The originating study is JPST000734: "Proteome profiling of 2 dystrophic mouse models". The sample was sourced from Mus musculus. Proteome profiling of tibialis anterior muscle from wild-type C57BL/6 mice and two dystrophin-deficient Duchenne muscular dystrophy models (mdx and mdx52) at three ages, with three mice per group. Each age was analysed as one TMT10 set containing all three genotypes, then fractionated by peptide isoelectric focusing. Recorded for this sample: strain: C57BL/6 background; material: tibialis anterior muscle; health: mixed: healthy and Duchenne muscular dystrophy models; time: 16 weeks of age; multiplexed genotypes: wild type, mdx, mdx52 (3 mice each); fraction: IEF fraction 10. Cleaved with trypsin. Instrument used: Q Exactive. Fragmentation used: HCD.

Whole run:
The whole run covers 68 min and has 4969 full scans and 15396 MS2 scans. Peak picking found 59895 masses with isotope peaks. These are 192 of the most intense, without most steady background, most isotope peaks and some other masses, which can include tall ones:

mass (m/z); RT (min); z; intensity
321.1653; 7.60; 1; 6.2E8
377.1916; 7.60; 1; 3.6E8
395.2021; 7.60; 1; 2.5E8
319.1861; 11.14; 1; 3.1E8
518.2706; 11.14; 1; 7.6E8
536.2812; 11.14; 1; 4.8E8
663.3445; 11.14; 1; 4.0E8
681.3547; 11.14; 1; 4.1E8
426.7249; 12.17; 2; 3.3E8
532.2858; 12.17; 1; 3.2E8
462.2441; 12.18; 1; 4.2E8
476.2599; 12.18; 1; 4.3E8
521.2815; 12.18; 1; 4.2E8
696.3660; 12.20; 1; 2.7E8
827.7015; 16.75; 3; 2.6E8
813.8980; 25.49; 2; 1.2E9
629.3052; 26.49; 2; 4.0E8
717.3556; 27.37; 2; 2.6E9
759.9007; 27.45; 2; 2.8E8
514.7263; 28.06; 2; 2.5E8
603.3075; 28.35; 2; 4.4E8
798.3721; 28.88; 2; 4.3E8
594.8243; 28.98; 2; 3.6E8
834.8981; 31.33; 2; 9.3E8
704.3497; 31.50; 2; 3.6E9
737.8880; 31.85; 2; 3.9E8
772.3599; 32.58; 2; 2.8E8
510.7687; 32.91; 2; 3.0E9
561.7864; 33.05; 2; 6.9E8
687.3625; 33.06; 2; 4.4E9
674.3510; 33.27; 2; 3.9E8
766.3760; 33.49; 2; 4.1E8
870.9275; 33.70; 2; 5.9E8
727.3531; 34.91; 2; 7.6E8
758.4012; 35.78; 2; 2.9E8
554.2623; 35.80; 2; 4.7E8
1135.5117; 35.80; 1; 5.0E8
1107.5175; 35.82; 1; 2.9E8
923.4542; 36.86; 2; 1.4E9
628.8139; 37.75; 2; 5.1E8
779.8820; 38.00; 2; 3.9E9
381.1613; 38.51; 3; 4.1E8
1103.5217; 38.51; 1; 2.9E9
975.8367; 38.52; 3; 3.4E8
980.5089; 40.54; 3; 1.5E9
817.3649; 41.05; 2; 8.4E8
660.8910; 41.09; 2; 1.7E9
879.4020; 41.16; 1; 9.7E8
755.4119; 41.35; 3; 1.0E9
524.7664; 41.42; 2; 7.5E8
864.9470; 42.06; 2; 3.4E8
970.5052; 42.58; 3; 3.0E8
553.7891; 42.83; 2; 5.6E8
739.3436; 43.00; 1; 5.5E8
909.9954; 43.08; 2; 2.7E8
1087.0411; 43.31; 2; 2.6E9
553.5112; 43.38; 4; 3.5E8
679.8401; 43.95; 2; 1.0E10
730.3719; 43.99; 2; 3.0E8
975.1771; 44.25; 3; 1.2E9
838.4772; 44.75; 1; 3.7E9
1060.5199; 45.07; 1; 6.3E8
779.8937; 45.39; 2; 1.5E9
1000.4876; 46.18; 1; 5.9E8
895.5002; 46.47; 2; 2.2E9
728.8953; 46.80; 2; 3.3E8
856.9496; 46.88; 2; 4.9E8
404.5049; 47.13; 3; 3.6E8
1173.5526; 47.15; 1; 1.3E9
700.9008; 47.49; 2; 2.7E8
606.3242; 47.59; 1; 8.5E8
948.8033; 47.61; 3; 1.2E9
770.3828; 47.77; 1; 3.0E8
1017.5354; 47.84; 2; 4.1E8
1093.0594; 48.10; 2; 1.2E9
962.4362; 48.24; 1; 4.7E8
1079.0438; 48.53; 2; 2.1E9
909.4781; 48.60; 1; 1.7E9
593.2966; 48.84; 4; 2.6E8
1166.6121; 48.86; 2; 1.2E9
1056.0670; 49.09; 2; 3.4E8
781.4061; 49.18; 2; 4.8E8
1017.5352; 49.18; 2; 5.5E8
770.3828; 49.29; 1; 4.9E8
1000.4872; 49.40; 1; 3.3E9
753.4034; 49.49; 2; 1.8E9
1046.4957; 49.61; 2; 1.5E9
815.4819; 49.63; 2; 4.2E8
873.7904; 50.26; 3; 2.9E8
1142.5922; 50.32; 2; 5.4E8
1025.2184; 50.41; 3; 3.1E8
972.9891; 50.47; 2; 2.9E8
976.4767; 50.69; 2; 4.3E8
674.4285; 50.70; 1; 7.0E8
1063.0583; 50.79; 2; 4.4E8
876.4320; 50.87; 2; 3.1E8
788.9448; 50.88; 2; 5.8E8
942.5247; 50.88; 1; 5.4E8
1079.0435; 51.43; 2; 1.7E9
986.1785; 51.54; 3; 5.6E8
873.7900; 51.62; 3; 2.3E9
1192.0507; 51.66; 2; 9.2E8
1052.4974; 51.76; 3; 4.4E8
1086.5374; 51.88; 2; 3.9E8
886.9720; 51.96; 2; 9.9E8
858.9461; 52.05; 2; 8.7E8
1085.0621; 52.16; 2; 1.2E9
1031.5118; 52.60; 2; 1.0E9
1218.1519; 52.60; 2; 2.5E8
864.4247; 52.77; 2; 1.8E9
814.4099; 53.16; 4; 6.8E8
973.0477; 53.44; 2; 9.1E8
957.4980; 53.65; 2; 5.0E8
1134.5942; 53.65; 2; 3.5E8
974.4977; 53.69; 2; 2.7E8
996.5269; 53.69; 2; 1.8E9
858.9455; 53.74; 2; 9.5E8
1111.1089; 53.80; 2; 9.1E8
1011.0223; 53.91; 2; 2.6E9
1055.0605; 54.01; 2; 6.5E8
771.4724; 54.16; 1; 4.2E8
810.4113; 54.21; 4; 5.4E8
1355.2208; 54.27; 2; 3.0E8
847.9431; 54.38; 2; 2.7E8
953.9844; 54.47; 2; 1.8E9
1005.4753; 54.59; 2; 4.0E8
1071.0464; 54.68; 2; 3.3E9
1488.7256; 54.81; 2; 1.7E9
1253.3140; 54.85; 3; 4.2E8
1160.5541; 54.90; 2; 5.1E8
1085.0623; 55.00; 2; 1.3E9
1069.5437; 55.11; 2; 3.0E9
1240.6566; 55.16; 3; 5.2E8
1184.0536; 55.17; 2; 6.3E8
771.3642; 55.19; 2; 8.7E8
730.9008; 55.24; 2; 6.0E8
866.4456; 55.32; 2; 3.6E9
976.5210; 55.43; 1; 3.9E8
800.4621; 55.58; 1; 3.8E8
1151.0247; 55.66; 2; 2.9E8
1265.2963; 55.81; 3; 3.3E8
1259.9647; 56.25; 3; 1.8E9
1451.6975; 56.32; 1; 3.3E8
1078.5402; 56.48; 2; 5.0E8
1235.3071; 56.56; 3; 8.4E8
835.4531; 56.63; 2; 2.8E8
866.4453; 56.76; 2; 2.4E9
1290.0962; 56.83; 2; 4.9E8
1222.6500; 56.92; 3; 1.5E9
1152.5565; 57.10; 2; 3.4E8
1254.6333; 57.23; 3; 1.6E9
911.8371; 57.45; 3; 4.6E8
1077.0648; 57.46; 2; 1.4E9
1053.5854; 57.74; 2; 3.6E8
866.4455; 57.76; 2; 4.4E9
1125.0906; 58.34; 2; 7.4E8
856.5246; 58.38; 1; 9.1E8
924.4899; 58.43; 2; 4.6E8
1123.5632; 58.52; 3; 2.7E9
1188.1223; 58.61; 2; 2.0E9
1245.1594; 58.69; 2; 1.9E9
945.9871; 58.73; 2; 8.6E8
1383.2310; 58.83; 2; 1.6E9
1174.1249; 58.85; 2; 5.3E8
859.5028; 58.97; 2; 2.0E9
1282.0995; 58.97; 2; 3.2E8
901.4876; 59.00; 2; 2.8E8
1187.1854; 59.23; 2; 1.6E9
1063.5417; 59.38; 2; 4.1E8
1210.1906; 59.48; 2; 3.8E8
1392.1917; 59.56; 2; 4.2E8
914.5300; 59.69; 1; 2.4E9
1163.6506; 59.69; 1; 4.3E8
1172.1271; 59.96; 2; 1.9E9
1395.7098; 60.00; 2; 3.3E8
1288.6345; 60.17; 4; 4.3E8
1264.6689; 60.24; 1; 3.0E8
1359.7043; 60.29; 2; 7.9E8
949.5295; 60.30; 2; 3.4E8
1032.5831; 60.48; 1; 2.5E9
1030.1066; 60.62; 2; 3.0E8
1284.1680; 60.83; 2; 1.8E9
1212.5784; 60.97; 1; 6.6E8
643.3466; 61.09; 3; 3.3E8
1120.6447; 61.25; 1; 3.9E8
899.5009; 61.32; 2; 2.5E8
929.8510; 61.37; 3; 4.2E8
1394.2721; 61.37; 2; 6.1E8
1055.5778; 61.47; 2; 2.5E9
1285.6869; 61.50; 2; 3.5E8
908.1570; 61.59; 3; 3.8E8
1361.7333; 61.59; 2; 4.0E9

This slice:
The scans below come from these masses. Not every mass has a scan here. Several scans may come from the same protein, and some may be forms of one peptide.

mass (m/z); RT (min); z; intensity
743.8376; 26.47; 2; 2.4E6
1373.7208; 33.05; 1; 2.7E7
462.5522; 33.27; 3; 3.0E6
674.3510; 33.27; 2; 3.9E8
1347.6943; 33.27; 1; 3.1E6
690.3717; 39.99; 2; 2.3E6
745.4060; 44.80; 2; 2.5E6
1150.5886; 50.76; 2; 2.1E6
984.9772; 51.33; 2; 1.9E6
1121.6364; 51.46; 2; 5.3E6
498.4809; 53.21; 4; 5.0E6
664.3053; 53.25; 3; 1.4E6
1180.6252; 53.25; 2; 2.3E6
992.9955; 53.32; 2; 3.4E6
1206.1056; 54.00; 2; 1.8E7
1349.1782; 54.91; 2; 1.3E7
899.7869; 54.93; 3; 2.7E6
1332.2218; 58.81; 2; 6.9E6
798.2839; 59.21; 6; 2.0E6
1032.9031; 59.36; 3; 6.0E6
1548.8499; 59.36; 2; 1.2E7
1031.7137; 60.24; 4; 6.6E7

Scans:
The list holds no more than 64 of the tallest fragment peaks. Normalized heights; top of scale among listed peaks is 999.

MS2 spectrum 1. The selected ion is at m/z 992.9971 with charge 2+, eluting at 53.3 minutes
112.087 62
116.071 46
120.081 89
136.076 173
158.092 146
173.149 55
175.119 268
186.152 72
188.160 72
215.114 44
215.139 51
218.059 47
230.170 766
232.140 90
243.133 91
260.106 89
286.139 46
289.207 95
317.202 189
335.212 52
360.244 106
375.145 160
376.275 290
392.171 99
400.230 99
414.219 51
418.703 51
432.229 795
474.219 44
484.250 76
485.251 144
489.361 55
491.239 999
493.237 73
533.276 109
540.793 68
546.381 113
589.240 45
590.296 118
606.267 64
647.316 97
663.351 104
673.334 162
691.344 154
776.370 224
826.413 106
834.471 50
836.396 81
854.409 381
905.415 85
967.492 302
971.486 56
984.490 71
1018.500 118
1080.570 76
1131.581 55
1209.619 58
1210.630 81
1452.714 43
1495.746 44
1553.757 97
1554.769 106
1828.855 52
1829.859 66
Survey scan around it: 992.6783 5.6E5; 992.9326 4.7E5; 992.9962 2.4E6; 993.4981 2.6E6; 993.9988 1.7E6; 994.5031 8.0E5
Plausible peptides:
- [TMT6plex]-SDTGTYIIEAVN[Deamidated]VC[Carbamidomethyl]GR (secure, 99%)
Source protein: Titin (Ttn, A2ASS6)
Annotated peaks: imm R-NH3 112.087; imm Y 136.076; y1-NH3 158.092; y1 175.119; y2-NH3 215.114; int. IE-CO 215.139; int. C[Carbamidomethyl]G 218.059; intact tag 230.170; y2 232.140; int. IE 243.133; int. VC[Carbamidomethyl] 260.106; int. AVN[Deamidated] 286.139; a1 289.207; b1 317.202; y3-NH3 375.145; y3 392.171; b2-H2O 414.219; b2 432.229; y4 491.239; b3 533.276; y5-NH3 589.240; b4 590.296; y5 606.267; a5 663.351; b5-H2O 673.334; b5 691.344; y7 776.370; a6 826.413; b6-H2O 836.396; b6 854.409; y8 905.415; b7 967.492; precursor-NH3²⁺ 984.490; y9 1018.500; b8 1080.570; y10 1131.581; b9 1209.619; b9 M+1 1210.630; y13 1452.714; y14 1553.757; y14 M+1 1554.769

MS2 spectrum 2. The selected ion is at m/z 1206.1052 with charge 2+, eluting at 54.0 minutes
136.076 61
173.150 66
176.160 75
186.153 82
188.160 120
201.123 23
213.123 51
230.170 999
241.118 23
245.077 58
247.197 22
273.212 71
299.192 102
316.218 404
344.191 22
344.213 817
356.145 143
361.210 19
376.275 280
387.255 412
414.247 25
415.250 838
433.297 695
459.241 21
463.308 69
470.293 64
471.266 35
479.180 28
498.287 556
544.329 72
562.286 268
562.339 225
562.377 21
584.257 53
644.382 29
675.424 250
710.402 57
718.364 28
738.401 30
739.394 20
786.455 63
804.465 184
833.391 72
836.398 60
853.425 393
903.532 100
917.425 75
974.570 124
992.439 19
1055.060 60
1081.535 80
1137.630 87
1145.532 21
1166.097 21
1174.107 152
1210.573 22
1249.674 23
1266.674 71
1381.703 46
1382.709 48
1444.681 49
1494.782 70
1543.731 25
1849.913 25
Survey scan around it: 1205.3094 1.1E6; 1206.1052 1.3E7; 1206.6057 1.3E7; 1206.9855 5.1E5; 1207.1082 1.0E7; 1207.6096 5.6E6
Plausible peptides:
- [TMT6plex]-NAM[Oxidation]PE[Methyl]DIDEYAVEIEGK[TMT6plex] (favoured, 65%)
- [TMT6plex]-NAM[Oxidation]PED[Methyl]IDEYAVEIEGK[TMT6plex] (outside chance, 20%)
Source protein: Titin (Ttn, A2ASS6)
Annotated peaks, assuming the first: imm Y 136.076; int. PE[Methyl]-CO 213.123; intact tag 230.170; int. PE[Methyl] 241.118; int. DE 245.077; a1 316.218; b1 344.213; int. PE[Methyl]D 356.145; y1 376.275; a2 387.255; b2 415.250; y2 433.297; int. DEYA 479.180; b3-CH4SO 498.287; y3-H2O 544.329; b3 562.286; y3 562.339; int. PE[Methyl]DID 584.257; y4 675.424; b5-CH4SO 738.401; y5-H2O 786.455; y5 804.465; b6-CH4SO 853.425; y6 903.532; b6 917.425; y7 974.570; b8-CH4SO 1081.535; y8 1137.630; b8 1145.532; precursor-CH4SO²⁺ 1174.107; b9-CH4SO 1210.573; y9 1266.674; y10 1381.703; y10 M+1 1382.709; b11-CH4SO 1444.681; y11 1494.782; y14 1849.913

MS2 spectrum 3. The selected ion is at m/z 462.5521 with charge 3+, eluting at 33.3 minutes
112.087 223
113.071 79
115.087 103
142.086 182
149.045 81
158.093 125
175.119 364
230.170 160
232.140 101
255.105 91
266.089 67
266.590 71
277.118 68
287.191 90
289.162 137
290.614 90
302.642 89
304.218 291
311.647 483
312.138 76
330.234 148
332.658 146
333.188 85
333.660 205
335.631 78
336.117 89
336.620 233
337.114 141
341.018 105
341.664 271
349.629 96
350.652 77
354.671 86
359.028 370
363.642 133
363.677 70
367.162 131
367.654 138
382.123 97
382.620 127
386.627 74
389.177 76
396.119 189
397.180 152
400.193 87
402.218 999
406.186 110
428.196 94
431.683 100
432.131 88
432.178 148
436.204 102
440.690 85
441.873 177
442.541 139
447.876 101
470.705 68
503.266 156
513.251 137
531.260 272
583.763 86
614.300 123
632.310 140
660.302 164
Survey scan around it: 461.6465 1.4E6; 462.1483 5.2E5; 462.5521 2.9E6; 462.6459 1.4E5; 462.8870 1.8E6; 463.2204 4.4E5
Plausible peptides:
- [TMT6plex]-GDEEIIETGR + a calcium ion in place of two protons (+37.947 Da) (site open) (probable, 90%)
Source protein: Titin (Ttn, A2ASS6)
Annotated peaks: imm R-NH3 112.087; y1-NH3 158.093; y1 175.119; intact tag 230.170; y2 232.140; b1 287.191; y3 333.188; y6-H2O²⁺ 354.671; y6²⁺ 363.677; b2 402.218; y7²⁺ 428.196; a3 503.266; b3-H2O 513.251; b3 531.260; a4 632.310; b4 660.302

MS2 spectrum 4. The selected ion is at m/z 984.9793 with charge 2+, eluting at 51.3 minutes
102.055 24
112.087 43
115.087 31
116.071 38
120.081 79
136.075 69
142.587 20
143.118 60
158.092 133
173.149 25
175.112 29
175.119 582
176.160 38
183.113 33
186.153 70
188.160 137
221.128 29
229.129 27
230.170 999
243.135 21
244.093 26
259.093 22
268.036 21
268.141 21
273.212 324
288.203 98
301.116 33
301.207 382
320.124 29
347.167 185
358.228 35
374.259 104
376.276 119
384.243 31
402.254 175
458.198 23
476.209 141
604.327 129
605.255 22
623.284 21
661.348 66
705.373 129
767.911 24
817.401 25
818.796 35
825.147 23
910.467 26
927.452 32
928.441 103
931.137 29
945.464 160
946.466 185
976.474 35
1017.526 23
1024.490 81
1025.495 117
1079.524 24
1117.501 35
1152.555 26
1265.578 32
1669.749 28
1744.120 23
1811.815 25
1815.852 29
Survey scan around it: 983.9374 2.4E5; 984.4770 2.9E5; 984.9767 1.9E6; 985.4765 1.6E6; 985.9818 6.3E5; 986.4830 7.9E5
Plausible peptides:
- [TMT6plex]-ATW[Oxidation]TFGDQVLEEGDR (probable, 90%)
Source protein: Titin (Ttn, A2ASS6)
Annotated peaks: imm E 102.055; imm R-NH3 112.087; imm F 120.081; y1-NH3 158.092; y1 175.119; intact tag 230.170; int. LE 243.135; int. DQ 244.093; int. EE 259.093; a1 273.212; int. GDQ 301.116; b1 301.207; int. FGD 320.124; y3 347.167; a2 374.259; b2-H2O 384.243; b2 402.254; y4-H2O 458.198; y4 476.209; b3 604.327; y5 605.255; b4 705.373; y7 817.401; y8-H2O 927.452; y8-NH3 928.441; y8 945.464; y8 M+1 946.466; precursor-NH3²⁺ 976.474; b7 1024.490; y10 1117.501; b8 1152.555

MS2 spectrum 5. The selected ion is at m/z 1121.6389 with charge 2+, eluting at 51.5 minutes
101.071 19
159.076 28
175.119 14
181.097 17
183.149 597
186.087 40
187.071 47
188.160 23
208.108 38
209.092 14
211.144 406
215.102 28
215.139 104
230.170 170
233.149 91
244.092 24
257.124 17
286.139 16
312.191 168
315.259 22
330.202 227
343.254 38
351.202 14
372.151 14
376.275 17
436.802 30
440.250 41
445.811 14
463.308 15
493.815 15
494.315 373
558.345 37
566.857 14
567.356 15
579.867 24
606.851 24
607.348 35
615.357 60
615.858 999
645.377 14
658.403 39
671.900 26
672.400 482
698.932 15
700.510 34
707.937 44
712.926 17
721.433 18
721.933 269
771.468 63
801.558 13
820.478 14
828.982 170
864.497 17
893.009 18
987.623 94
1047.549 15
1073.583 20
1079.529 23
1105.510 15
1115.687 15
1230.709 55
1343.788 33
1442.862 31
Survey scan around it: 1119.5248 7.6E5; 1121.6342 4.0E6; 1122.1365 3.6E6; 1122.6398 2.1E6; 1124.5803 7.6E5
Plausible peptides:
- [TMT6plex]-IK[TMT6plex]TADQDLVVDAGQPLT (secure, 99%)
Source protein: Titin (Ttn, A2ASS6)
Annotated peaks: imm Q 101.071; y2-H2O 215.139; intact tag 230.170; y2 233.149; int. DAG 244.092; int. AGQ 257.124; int. VDA 286.139; y3-H2O 312.191; a1 315.259; y3 330.202; b1 343.254; int. DAGQ 372.151; y4-H2O 440.250; int. K[TMT6plex]TAD 645.377; b8²⁺ 672.400; b2 700.510; b9-H2O²⁺ 712.926; b9²⁺ 721.933; b10²⁺ 771.468; b3 801.558; b11²⁺ 828.982; b12²⁺ 864.497; b13²⁺ 893.009; b5 987.623; b6 1115.687; b7 1230.709; b8 1343.788; b9 1442.862

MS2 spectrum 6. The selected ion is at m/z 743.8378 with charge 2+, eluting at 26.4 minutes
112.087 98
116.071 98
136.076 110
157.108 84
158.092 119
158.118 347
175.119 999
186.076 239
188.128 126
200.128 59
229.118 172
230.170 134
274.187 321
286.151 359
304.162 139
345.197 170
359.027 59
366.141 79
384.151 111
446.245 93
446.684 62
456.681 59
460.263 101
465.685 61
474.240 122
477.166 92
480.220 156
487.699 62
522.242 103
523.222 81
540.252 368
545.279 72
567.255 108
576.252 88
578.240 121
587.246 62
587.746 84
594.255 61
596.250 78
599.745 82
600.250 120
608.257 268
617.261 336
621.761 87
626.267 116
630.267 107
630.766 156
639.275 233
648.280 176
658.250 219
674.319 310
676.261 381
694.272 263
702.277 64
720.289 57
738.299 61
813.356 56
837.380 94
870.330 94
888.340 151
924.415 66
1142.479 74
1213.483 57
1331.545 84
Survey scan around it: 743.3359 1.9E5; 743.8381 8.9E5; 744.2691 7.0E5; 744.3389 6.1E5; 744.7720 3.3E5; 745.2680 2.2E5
Plausible peptides:
- [TMT6plex]-DEAEYSC[Carbamidomethyl]EVR (secure, 99%)
Source protein: Titin (Ttn, A2ASS6)
Annotated peaks: imm R-NH3 112.087; imm Y 136.076; y1-H2O 157.108; y1-NH3 158.092; y1 175.119; intact tag 230.170; y2 274.187; b1 345.197; a2 446.245; b2 474.240; b3 545.279; b4 674.319; y6 813.356; b5 837.380; b6 924.415; y9 1142.479; b8 1213.483

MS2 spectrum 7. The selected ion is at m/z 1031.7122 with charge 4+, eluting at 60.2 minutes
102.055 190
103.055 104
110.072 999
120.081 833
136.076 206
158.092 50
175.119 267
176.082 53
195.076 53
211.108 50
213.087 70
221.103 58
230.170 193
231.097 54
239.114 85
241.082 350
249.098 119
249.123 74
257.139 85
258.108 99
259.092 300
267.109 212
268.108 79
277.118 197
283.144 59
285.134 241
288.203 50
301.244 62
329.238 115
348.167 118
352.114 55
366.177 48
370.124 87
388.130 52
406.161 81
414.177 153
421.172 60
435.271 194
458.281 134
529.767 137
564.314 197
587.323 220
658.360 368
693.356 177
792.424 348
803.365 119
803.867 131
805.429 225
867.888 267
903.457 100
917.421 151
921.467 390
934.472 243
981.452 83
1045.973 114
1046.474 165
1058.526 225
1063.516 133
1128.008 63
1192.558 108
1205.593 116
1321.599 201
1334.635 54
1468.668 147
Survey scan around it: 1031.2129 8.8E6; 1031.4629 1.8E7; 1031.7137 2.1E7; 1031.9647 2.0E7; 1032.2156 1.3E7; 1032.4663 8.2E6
Plausible peptides:
- [TMT6plex]-VEEAFEEEEFHEVQEYFEEEEFHEVEEFIR via the M+2 peak (secure, 99%)
Source protein: Titin (Ttn, A2ASS6)
Annotated peaks: imm E 102.055; imm H 110.072; imm F 120.081; imm Y 136.076; y1-NH3 158.092; y1 175.119; intact tag 230.170; int. EE-CO 231.097; int. HE-CO 239.114; int. EE-H2O 241.082; int. HE-H2O 249.098; int. FE-CO 249.123; int. FH-CO 257.139; int. QE 258.108; int. EE 259.092; int. HE 267.109; int. FE 277.118; int. FH 285.134; y2 288.203; a1 301.244; b1 329.238; int. HEV-H2O 348.167; int. HEV 366.177; int. FEE 406.161; int. EFH 414.177; int. QEY 421.172; y3 435.271; b2 458.281; y8²⁺ 529.767; y4 564.314; b3 587.323; b4 658.360; y5 693.356; y6 792.424; b11²⁺ 803.365; b11²⁺ M+1 803.867; b5 805.429; b12²⁺ 867.888; y7-H2O 903.457; b13²⁺ 917.421; y7 921.467; b6 934.472; b14²⁺ 981.452; b15²⁺ 1045.973; b15²⁺ M+1 1046.474; y8 1058.526; b7 1063.516; b8 1192.558; y9 1205.593; b9 1321.599; y10 1334.635; b10 1468.668

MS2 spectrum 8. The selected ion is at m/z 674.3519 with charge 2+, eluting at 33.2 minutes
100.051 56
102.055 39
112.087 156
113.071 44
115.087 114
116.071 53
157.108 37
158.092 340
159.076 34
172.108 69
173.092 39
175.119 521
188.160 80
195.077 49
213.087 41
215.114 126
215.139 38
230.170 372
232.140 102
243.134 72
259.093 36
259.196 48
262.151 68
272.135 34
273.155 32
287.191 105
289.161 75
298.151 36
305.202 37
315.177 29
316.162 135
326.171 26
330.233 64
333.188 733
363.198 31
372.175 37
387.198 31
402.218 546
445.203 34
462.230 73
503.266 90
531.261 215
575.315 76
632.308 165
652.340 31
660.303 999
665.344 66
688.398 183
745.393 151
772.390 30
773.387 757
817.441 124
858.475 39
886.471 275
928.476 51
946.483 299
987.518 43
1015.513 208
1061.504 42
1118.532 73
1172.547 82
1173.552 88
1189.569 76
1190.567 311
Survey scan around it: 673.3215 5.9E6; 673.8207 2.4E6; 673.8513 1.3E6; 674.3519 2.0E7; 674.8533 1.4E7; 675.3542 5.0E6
Compared with scan 3, this peptide measures about 37.95 Da lighter. The peaks in common include that scan's b1, b2, b3, b4, y1, y2 and y3.
Plausible peptides:
- [TMT6plex]-GDEEIIETGR (secure, 99%)
Source protein: Titin (Ttn, A2ASS6)
Annotated peaks: imm E 102.055; imm R-NH3 112.087; y1-H2O 157.108; y1-NH3 158.092; int. TG 159.076; y1 175.119; y2-NH3 215.114; int. EI-CO 215.139; intact tag 230.170; y2 232.140; int. EI 243.134; int. EE 259.093; a1 259.196; b1 287.191; y3-H2O 315.177; y3-NH3 316.162; y3 333.188; int. EEI 372.175; b2 402.218; y4-NH3 445.203; y4 462.230; a3 503.266; b3 531.261; y5 575.315; a4 632.308; b4 660.303; precursor-H2O²⁺ 665.344; y6 688.398; a5 745.393; b5 773.387; y7 817.441; a6 858.475; b6 886.471; y8-H2O 928.476; y8 946.483; a7 987.518; b7 1015.513; y9 1061.504

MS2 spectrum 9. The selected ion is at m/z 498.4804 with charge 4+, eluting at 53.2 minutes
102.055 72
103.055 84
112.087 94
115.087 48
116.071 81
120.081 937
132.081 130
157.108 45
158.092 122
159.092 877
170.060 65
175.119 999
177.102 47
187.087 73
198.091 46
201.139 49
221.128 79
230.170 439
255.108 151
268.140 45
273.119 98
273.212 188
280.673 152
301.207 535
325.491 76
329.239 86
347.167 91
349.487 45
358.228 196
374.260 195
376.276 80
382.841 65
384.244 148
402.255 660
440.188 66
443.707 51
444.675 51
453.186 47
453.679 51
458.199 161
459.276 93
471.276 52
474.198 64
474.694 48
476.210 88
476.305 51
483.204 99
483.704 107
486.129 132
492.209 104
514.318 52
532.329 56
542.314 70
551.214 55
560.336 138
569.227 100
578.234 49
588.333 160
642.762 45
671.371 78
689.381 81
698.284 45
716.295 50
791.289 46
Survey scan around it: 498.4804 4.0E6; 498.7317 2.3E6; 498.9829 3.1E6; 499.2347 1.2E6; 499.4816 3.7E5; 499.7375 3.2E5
Against scan 4, this peptide measures about 21.95 Da heavier. Shared peaks include scan 4's b1, b2, y1, y3 and y4.
Plausible peptides:
- [TMT6plex]-ATWTFGDQVLEEGDR plus a calcium ion in place of two protons (+37.947 Da), site not determined (probable, 90%)
Source protein: Titin (Ttn, A2ASS6)
Annotated peaks: imm E 102.055; imm R-NH3 112.087; imm F 120.081; y1-H2O 157.108; y1-NH3 158.092; imm W 159.092; y1 175.119; intact tag 230.170; y2-NH3 273.119; a1 273.212; b1 301.207; y3 347.167; a2 374.260; b2-H2O 384.244; b2 402.255; y4-H2O 458.199; y4 476.210; y8-H2O²⁺ 483.204; y8-H2O²⁺ M+1 483.704; y8²⁺ 492.209; a3 560.336; y10-H2O²⁺ 569.227; y10²⁺ 578.234; b3 588.333; y11-H2O²⁺ 642.762; b4-H2O 671.371; b4 689.381

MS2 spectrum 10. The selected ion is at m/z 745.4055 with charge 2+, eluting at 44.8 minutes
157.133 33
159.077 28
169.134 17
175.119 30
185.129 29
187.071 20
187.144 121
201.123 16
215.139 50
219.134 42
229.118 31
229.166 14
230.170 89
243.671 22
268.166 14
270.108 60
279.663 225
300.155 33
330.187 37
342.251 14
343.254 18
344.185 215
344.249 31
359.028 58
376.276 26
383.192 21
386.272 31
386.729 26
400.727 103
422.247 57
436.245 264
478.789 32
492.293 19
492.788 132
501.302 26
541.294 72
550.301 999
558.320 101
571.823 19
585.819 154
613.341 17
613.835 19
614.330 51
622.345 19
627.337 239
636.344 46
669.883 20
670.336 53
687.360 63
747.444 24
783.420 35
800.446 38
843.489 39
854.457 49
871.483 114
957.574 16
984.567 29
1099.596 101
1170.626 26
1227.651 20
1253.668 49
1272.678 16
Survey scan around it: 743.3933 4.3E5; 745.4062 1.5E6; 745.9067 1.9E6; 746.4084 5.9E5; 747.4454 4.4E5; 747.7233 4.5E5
Plausible peptides:
- [TMT6plex]-RGDEIALDATIS (secure, 99%)
Source protein: Titin (Ttn, A2ASS6)
Annotated peaks: int. IA-CO 157.133; int. DA-CO 159.077; int. IA 185.129; int. DA 187.071; int. TI-CO 187.144; y2-H2O 201.123; int. TI 215.139; y2 219.134; int. LD 229.118; intact tag 230.170; int. ALD 300.155; b1 386.272; b6²⁺ 436.245; b7²⁺ 492.788; b3-NH3 541.294; b8²⁺ 550.301; b3 558.320; b9²⁺ 585.819; b10-H2O²⁺ 627.337; b10²⁺ 636.344; b4-NH3 670.336; b4 687.360; b5-NH3 783.420; b5 800.446; a6 843.489; b6-NH3 854.457; b6 871.483; b7 984.567; b8 1099.596; b9 1170.626; b10-H2O 1253.668

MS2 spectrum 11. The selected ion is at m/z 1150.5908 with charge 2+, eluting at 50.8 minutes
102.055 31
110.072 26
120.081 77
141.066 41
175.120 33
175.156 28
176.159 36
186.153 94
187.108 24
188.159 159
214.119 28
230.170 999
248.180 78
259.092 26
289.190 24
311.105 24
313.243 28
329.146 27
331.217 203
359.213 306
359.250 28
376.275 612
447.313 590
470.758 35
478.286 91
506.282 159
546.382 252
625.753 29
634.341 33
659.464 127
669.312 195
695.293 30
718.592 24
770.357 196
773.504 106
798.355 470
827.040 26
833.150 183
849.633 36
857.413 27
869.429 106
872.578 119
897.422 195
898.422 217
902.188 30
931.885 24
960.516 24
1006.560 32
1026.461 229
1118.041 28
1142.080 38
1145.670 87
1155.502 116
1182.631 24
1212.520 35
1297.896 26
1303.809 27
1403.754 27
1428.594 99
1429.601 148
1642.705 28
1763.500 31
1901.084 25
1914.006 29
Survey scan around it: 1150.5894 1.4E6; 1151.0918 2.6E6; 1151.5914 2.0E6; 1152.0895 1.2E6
Plausible peptides:
- [TMT6plex]-EFM[Dioxidation]EVEEGTDVNIVAK[TMT6plex] (probable, 90%)
Source protein: Titin (Ttn, A2ASS6)
Annotated peaks: imm E 102.055; imm F 120.081; int. VN 214.119; intact tag 230.170; int. EE 259.092; int. FM[Dioxidation] 311.105; int. DVN 329.146; a1 331.217; b1 359.213; y1-NH3 359.250; y1 376.275; y2 447.313; a2 478.286; b2 506.282; y3 546.382; y4 659.464; b3 669.312; a4 770.357; y5 773.504; b4 798.355; a5 869.429; y6 872.578; b5 897.422; b5 M+1 898.422; b6 1026.461; precursor-NH3²⁺ 1142.080; y9 1145.670; b7 1155.502; b8 1212.520; y11 1403.754; b10 1428.594; b10 M+1 1429.601

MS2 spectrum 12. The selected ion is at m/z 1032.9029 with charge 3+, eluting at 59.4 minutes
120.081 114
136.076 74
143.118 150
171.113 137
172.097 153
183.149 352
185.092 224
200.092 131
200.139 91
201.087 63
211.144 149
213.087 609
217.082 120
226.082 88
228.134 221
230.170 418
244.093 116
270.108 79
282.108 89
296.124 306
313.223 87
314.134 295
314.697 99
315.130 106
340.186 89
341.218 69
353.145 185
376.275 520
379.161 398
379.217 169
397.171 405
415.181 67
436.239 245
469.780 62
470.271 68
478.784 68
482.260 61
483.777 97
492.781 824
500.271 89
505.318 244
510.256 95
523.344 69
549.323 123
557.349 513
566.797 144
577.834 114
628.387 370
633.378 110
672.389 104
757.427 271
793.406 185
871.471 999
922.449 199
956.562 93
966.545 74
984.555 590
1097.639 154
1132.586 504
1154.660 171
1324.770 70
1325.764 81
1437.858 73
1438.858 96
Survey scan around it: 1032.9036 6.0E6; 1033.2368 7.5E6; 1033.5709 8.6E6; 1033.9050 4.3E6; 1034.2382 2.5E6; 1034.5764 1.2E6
Plausible peptides:
- [TMT6plex]-VK[Succinyl]AENIIGLGLPDTTIPIEC[Carbamidomethyl]QEK[TMT6plex] (probable, 90%)
Source protein: Titin (Ttn, A2ASS6)
Annotated peaks: int. IG-CO 143.118; int. IG 171.113; int. LP-CO 183.149; int. PD-CO 185.092; int. NI-CO 200.139; int. AE 201.087; int. LP 211.144; int. PD 213.087; int. DT 217.082; int. EN-H2O 226.082; int. NI 228.134; intact tag 230.170; int. EN 244.093; int. PDT-H2O 296.124; int. PDT 314.134; b3²⁺ 314.697; int. AEN 315.130; int. PIE 340.186; int. NII 341.218; y1 376.275; b4²⁺ 379.217; int. PDTT 415.181; b5²⁺ 436.239; b6-H2O²⁺ 483.777; b6²⁺ 492.781; y2 505.318; b7²⁺ 549.323; b2 557.349; y7²⁺ 566.797; b8²⁺ 577.834; b3 628.387; y3 633.378; b4 757.427; y4 793.406; b5 871.471; y5 922.449; a6 956.562; b6-H2O 966.545; b6 984.555; b7 1097.639; y7 1132.586; b8 1154.660; b10 1324.770; b10 M+1 1325.764; b11 1437.858; b11 M+1 1438.858

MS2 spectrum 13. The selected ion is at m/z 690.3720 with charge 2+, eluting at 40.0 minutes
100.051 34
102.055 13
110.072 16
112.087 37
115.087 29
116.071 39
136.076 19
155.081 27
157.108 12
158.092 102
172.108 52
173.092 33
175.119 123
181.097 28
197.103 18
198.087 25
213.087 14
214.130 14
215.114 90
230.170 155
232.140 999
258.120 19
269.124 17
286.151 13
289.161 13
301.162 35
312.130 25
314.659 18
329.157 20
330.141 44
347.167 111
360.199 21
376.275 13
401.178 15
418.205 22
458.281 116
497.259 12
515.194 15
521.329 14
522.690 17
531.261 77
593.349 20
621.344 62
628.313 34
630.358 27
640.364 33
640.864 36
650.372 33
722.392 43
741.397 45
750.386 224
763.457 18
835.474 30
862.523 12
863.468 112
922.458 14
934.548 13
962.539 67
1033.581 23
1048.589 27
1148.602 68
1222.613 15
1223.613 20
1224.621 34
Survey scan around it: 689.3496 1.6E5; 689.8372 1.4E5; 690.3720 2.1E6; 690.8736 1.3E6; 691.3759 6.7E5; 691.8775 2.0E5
Plausible peptides:
- [TMT6plex]-K[Succinyl]YEIVADGR (probable, 90%)
Source protein: Titin (Ttn, A2ASS6)
Annotated peaks: imm E 102.055; imm R-NH3 112.087; imm Y 136.076; y1-H2O 157.108; y1-NH3 158.092; y1 175.119; y2-H2O 214.130; y2-NH3 215.114; intact tag 230.170; y2 232.140; y3-H2O 329.157; y3-NH3 330.141; y3 347.167; y4-NH3 401.178; y4 418.205; b1 458.281; a2 593.349; b2 621.344; y6 630.358; a3 722.392; b3 750.386; a4 835.474; b4 863.468; y8 922.458; a5 934.548; b5 962.539; b6 1033.581; b7 1148.602

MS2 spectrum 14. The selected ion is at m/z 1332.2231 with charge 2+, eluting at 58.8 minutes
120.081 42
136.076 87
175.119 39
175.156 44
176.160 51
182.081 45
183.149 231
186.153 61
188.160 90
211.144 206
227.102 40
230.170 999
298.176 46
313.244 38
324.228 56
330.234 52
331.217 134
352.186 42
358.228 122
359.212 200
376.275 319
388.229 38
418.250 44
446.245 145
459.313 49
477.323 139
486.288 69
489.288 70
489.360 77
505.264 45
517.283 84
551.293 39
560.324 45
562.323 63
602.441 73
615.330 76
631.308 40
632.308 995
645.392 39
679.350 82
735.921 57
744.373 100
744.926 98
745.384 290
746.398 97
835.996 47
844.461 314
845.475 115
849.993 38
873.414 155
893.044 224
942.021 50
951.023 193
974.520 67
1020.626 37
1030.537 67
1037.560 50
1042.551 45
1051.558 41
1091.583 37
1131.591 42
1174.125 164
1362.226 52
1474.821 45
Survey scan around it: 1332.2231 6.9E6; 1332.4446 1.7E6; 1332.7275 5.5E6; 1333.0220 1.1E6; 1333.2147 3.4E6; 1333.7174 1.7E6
Plausible peptides:
- [TMT6plex]-ESADLVWTK[TMT6plex]PLSDGGSPILGY (secure, 99%)
Source protein: Titin (Ttn, A2ASS6)
Annotated peaks: imm Y 136.076; y1 182.081; intact tag 230.170; int. PLS 298.176; int. PIL 324.228; a1 331.217; y3 352.186; b1 359.212; a2 418.250; b2 446.245; a3 489.288; b3 517.283; y5 562.323; b4 632.308; int. WTK[TMT6plex] 645.392; b6 844.461; b11²⁺ 849.993; b13-H2O²⁺ 942.021; b13²⁺ 951.023; b7 1030.537; b16-H2O²⁺ 1042.551; b16²⁺ 1051.558; b17-NH3²⁺ 1091.583; b8 1131.591

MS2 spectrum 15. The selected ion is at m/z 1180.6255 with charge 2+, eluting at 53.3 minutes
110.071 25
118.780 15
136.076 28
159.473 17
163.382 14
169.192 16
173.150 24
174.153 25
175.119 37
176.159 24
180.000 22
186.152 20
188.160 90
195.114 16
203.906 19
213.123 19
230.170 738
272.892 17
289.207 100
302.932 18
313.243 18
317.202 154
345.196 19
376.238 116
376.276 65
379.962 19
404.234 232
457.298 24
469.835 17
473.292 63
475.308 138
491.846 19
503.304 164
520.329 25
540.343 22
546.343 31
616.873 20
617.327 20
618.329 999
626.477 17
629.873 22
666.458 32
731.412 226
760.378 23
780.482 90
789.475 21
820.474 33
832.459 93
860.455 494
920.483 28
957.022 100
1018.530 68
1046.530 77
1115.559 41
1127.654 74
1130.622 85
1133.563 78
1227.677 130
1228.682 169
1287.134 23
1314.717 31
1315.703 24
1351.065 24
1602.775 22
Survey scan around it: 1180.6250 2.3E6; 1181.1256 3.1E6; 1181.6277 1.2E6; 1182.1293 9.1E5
Plausible peptides:
- [TMT6plex]-SSVDLEWSPPLK[Succinyl]DGGSK[TMT6plex] (probable, 90%)
Source protein: Titin (Ttn, A2ASS6)
Annotated peaks: int. PP 195.114; intact tag 230.170; a1 289.207; b1 317.202; a2 376.238; y1 376.276; b2 404.234; a3 475.308; b3 503.304; y3 520.329; b4 618.329; b5 731.412; a6 832.459; b6 860.455; y6 920.483; b7 1046.530; b8-H2O 1115.559; y8 1130.622; b8 1133.563; y9 1227.677; y9 M+1 1228.682; y10 1314.717

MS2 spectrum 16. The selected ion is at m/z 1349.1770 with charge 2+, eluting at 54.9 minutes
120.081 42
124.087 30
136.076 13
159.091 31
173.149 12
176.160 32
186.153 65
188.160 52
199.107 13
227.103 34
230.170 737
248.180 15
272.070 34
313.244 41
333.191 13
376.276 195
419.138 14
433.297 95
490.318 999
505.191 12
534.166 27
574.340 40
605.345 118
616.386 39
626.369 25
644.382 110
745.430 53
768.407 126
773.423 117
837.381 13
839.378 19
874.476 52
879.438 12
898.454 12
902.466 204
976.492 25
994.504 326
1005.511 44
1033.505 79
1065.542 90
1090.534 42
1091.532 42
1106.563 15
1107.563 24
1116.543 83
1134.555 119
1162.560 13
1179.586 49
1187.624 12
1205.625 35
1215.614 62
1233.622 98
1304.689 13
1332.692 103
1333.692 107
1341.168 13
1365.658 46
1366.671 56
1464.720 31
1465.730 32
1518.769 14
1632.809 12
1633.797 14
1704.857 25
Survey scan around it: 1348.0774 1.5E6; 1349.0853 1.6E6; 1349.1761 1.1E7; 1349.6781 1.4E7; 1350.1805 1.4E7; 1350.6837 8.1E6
Plausible peptides:
- [TMT6plex]-VSK[Succinyl]EEMTVVWNAPEYDGGK[TMT6plex] (probable, 90%)
Source protein: Titin (Ttn, A2ASS6)
Annotated peaks: imm Y 136.076; imm W 159.091; int. PE-CO 199.107; int. PE 227.103; intact tag 230.170; y1 376.276; y2 433.297; y3 490.318; int. PEYD 505.191; y4 605.345; a3 616.386; b3-H2O 626.369; b3 644.382; a4 745.430; y5 768.407; b4 773.423; a5 874.476; y6-H2O 879.438; y14²⁺ 898.454; b5 902.466; y7-H2O 976.492; y7 994.504; a6 1005.511; b6 1033.505; y8 1065.542; a7 1106.563; b7-H2O 1116.543; b7 1134.555; y9-NH3 1162.560; y9 1179.586; a8 1205.625; b8-H2O 1215.614; b8 1233.622; a9 1304.689; b9 1332.692; b9 M+1 1333.692; y10 1365.658; y10 M+1 1366.671; y11 1464.720; y11 M+1 1465.730; b10 1518.769; b11 1632.809

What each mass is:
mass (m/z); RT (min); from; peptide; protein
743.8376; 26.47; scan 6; [TMT6plex]-DEAEYSC[Carbamidomethyl]EVR; Ttn
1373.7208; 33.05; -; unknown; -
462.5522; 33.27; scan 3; [TMT6plex]-GDEEIIETGR plus a calcium ion in place of two protons (+37.947 Da), site not determined; Ttn
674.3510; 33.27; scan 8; [TMT6plex]-GDEEIIETGR; Ttn
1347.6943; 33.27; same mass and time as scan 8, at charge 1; [TMT6plex]-GDEEIIETGR; Ttn
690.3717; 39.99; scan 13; [TMT6plex]-K[Succinyl]YEIVADGR; Ttn
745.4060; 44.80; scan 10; [TMT6plex]-RGDEIALDATIS; Ttn
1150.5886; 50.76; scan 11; [TMT6plex]-EFM[Dioxidation]EVEEGTDVNIVAK[TMT6plex]; Ttn
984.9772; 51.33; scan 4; [TMT6plex]-ATW[Oxidation]TFGDQVLEEGDR; Ttn
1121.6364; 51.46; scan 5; [TMT6plex]-IK[TMT6plex]TADQDLVVDAGQPLT; Ttn
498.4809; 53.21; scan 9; [TMT6plex]-ATWTFGDQVLEEGDR plus a calcium ion in place of two protons (+37.947 Da), site not determined; Ttn
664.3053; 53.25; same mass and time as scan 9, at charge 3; [TMT6plex]-ATWTFGDQVLEEGDR, carrying a calcium ion in place of two protons (+37.947 Da) at an undetermined site; Ttn
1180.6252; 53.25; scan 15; [TMT6plex]-SSVDLEWSPPLK[Succinyl]DGGSK[TMT6plex]; Ttn
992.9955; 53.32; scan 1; [TMT6plex]-SDTGTYIIEAVN[Deamidated]VC[Carbamidomethyl]GR; Ttn
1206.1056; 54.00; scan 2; [TMT6plex]-NAM[Oxidation]PE[Methyl]DIDEYAVEIEGK[TMT6plex] (site uncertain); Ttn
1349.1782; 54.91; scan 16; [TMT6plex]-VSK[Succinyl]EEMTVVWNAPEYDGGK[TMT6plex]; Ttn
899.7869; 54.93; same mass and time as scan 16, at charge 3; [TMT6plex]-VSK[Succinyl]EEMTVVWNAPEYDGGK[TMT6plex]; Ttn
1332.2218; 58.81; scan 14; [TMT6plex]-ESADLVWTK[TMT6plex]PLSDGGSPILGY; Ttn
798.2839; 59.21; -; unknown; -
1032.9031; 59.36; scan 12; [TMT6plex]-VK[Succinyl]AENIIGLGLPDTTIPIEC[Carbamidomethyl]QEK[TMT6plex]; Ttn
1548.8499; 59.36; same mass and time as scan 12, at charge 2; [TMT6plex]-VK[Succinyl]AENIIGLGLPDTTIPIEC[Carbamidomethyl]QEK[TMT6plex]; Ttn
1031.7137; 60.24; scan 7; [TMT6plex]-VEEAFEEEEFHEVQEYFEEEEFHEVEEFIR via the M+2 peak; Ttn

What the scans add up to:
- Scans 1, 2, 3, 4, 5, 6, 7, 8, 9, 10, 11, 12, 13, 14, 15 and 16: 14 peptides of Titin (Ttn, A2ASS6). These scans cover residues 11308-11337, 13157-13173, 14118-14126, 14228-14237, 14287-14296, 14791-14807, 15215-15229, 15545-15560, 16482-16493, 17913-17928, 18224-18240, 19271-19293, 19607-19627 and 20196-20214 of its 35213 residues.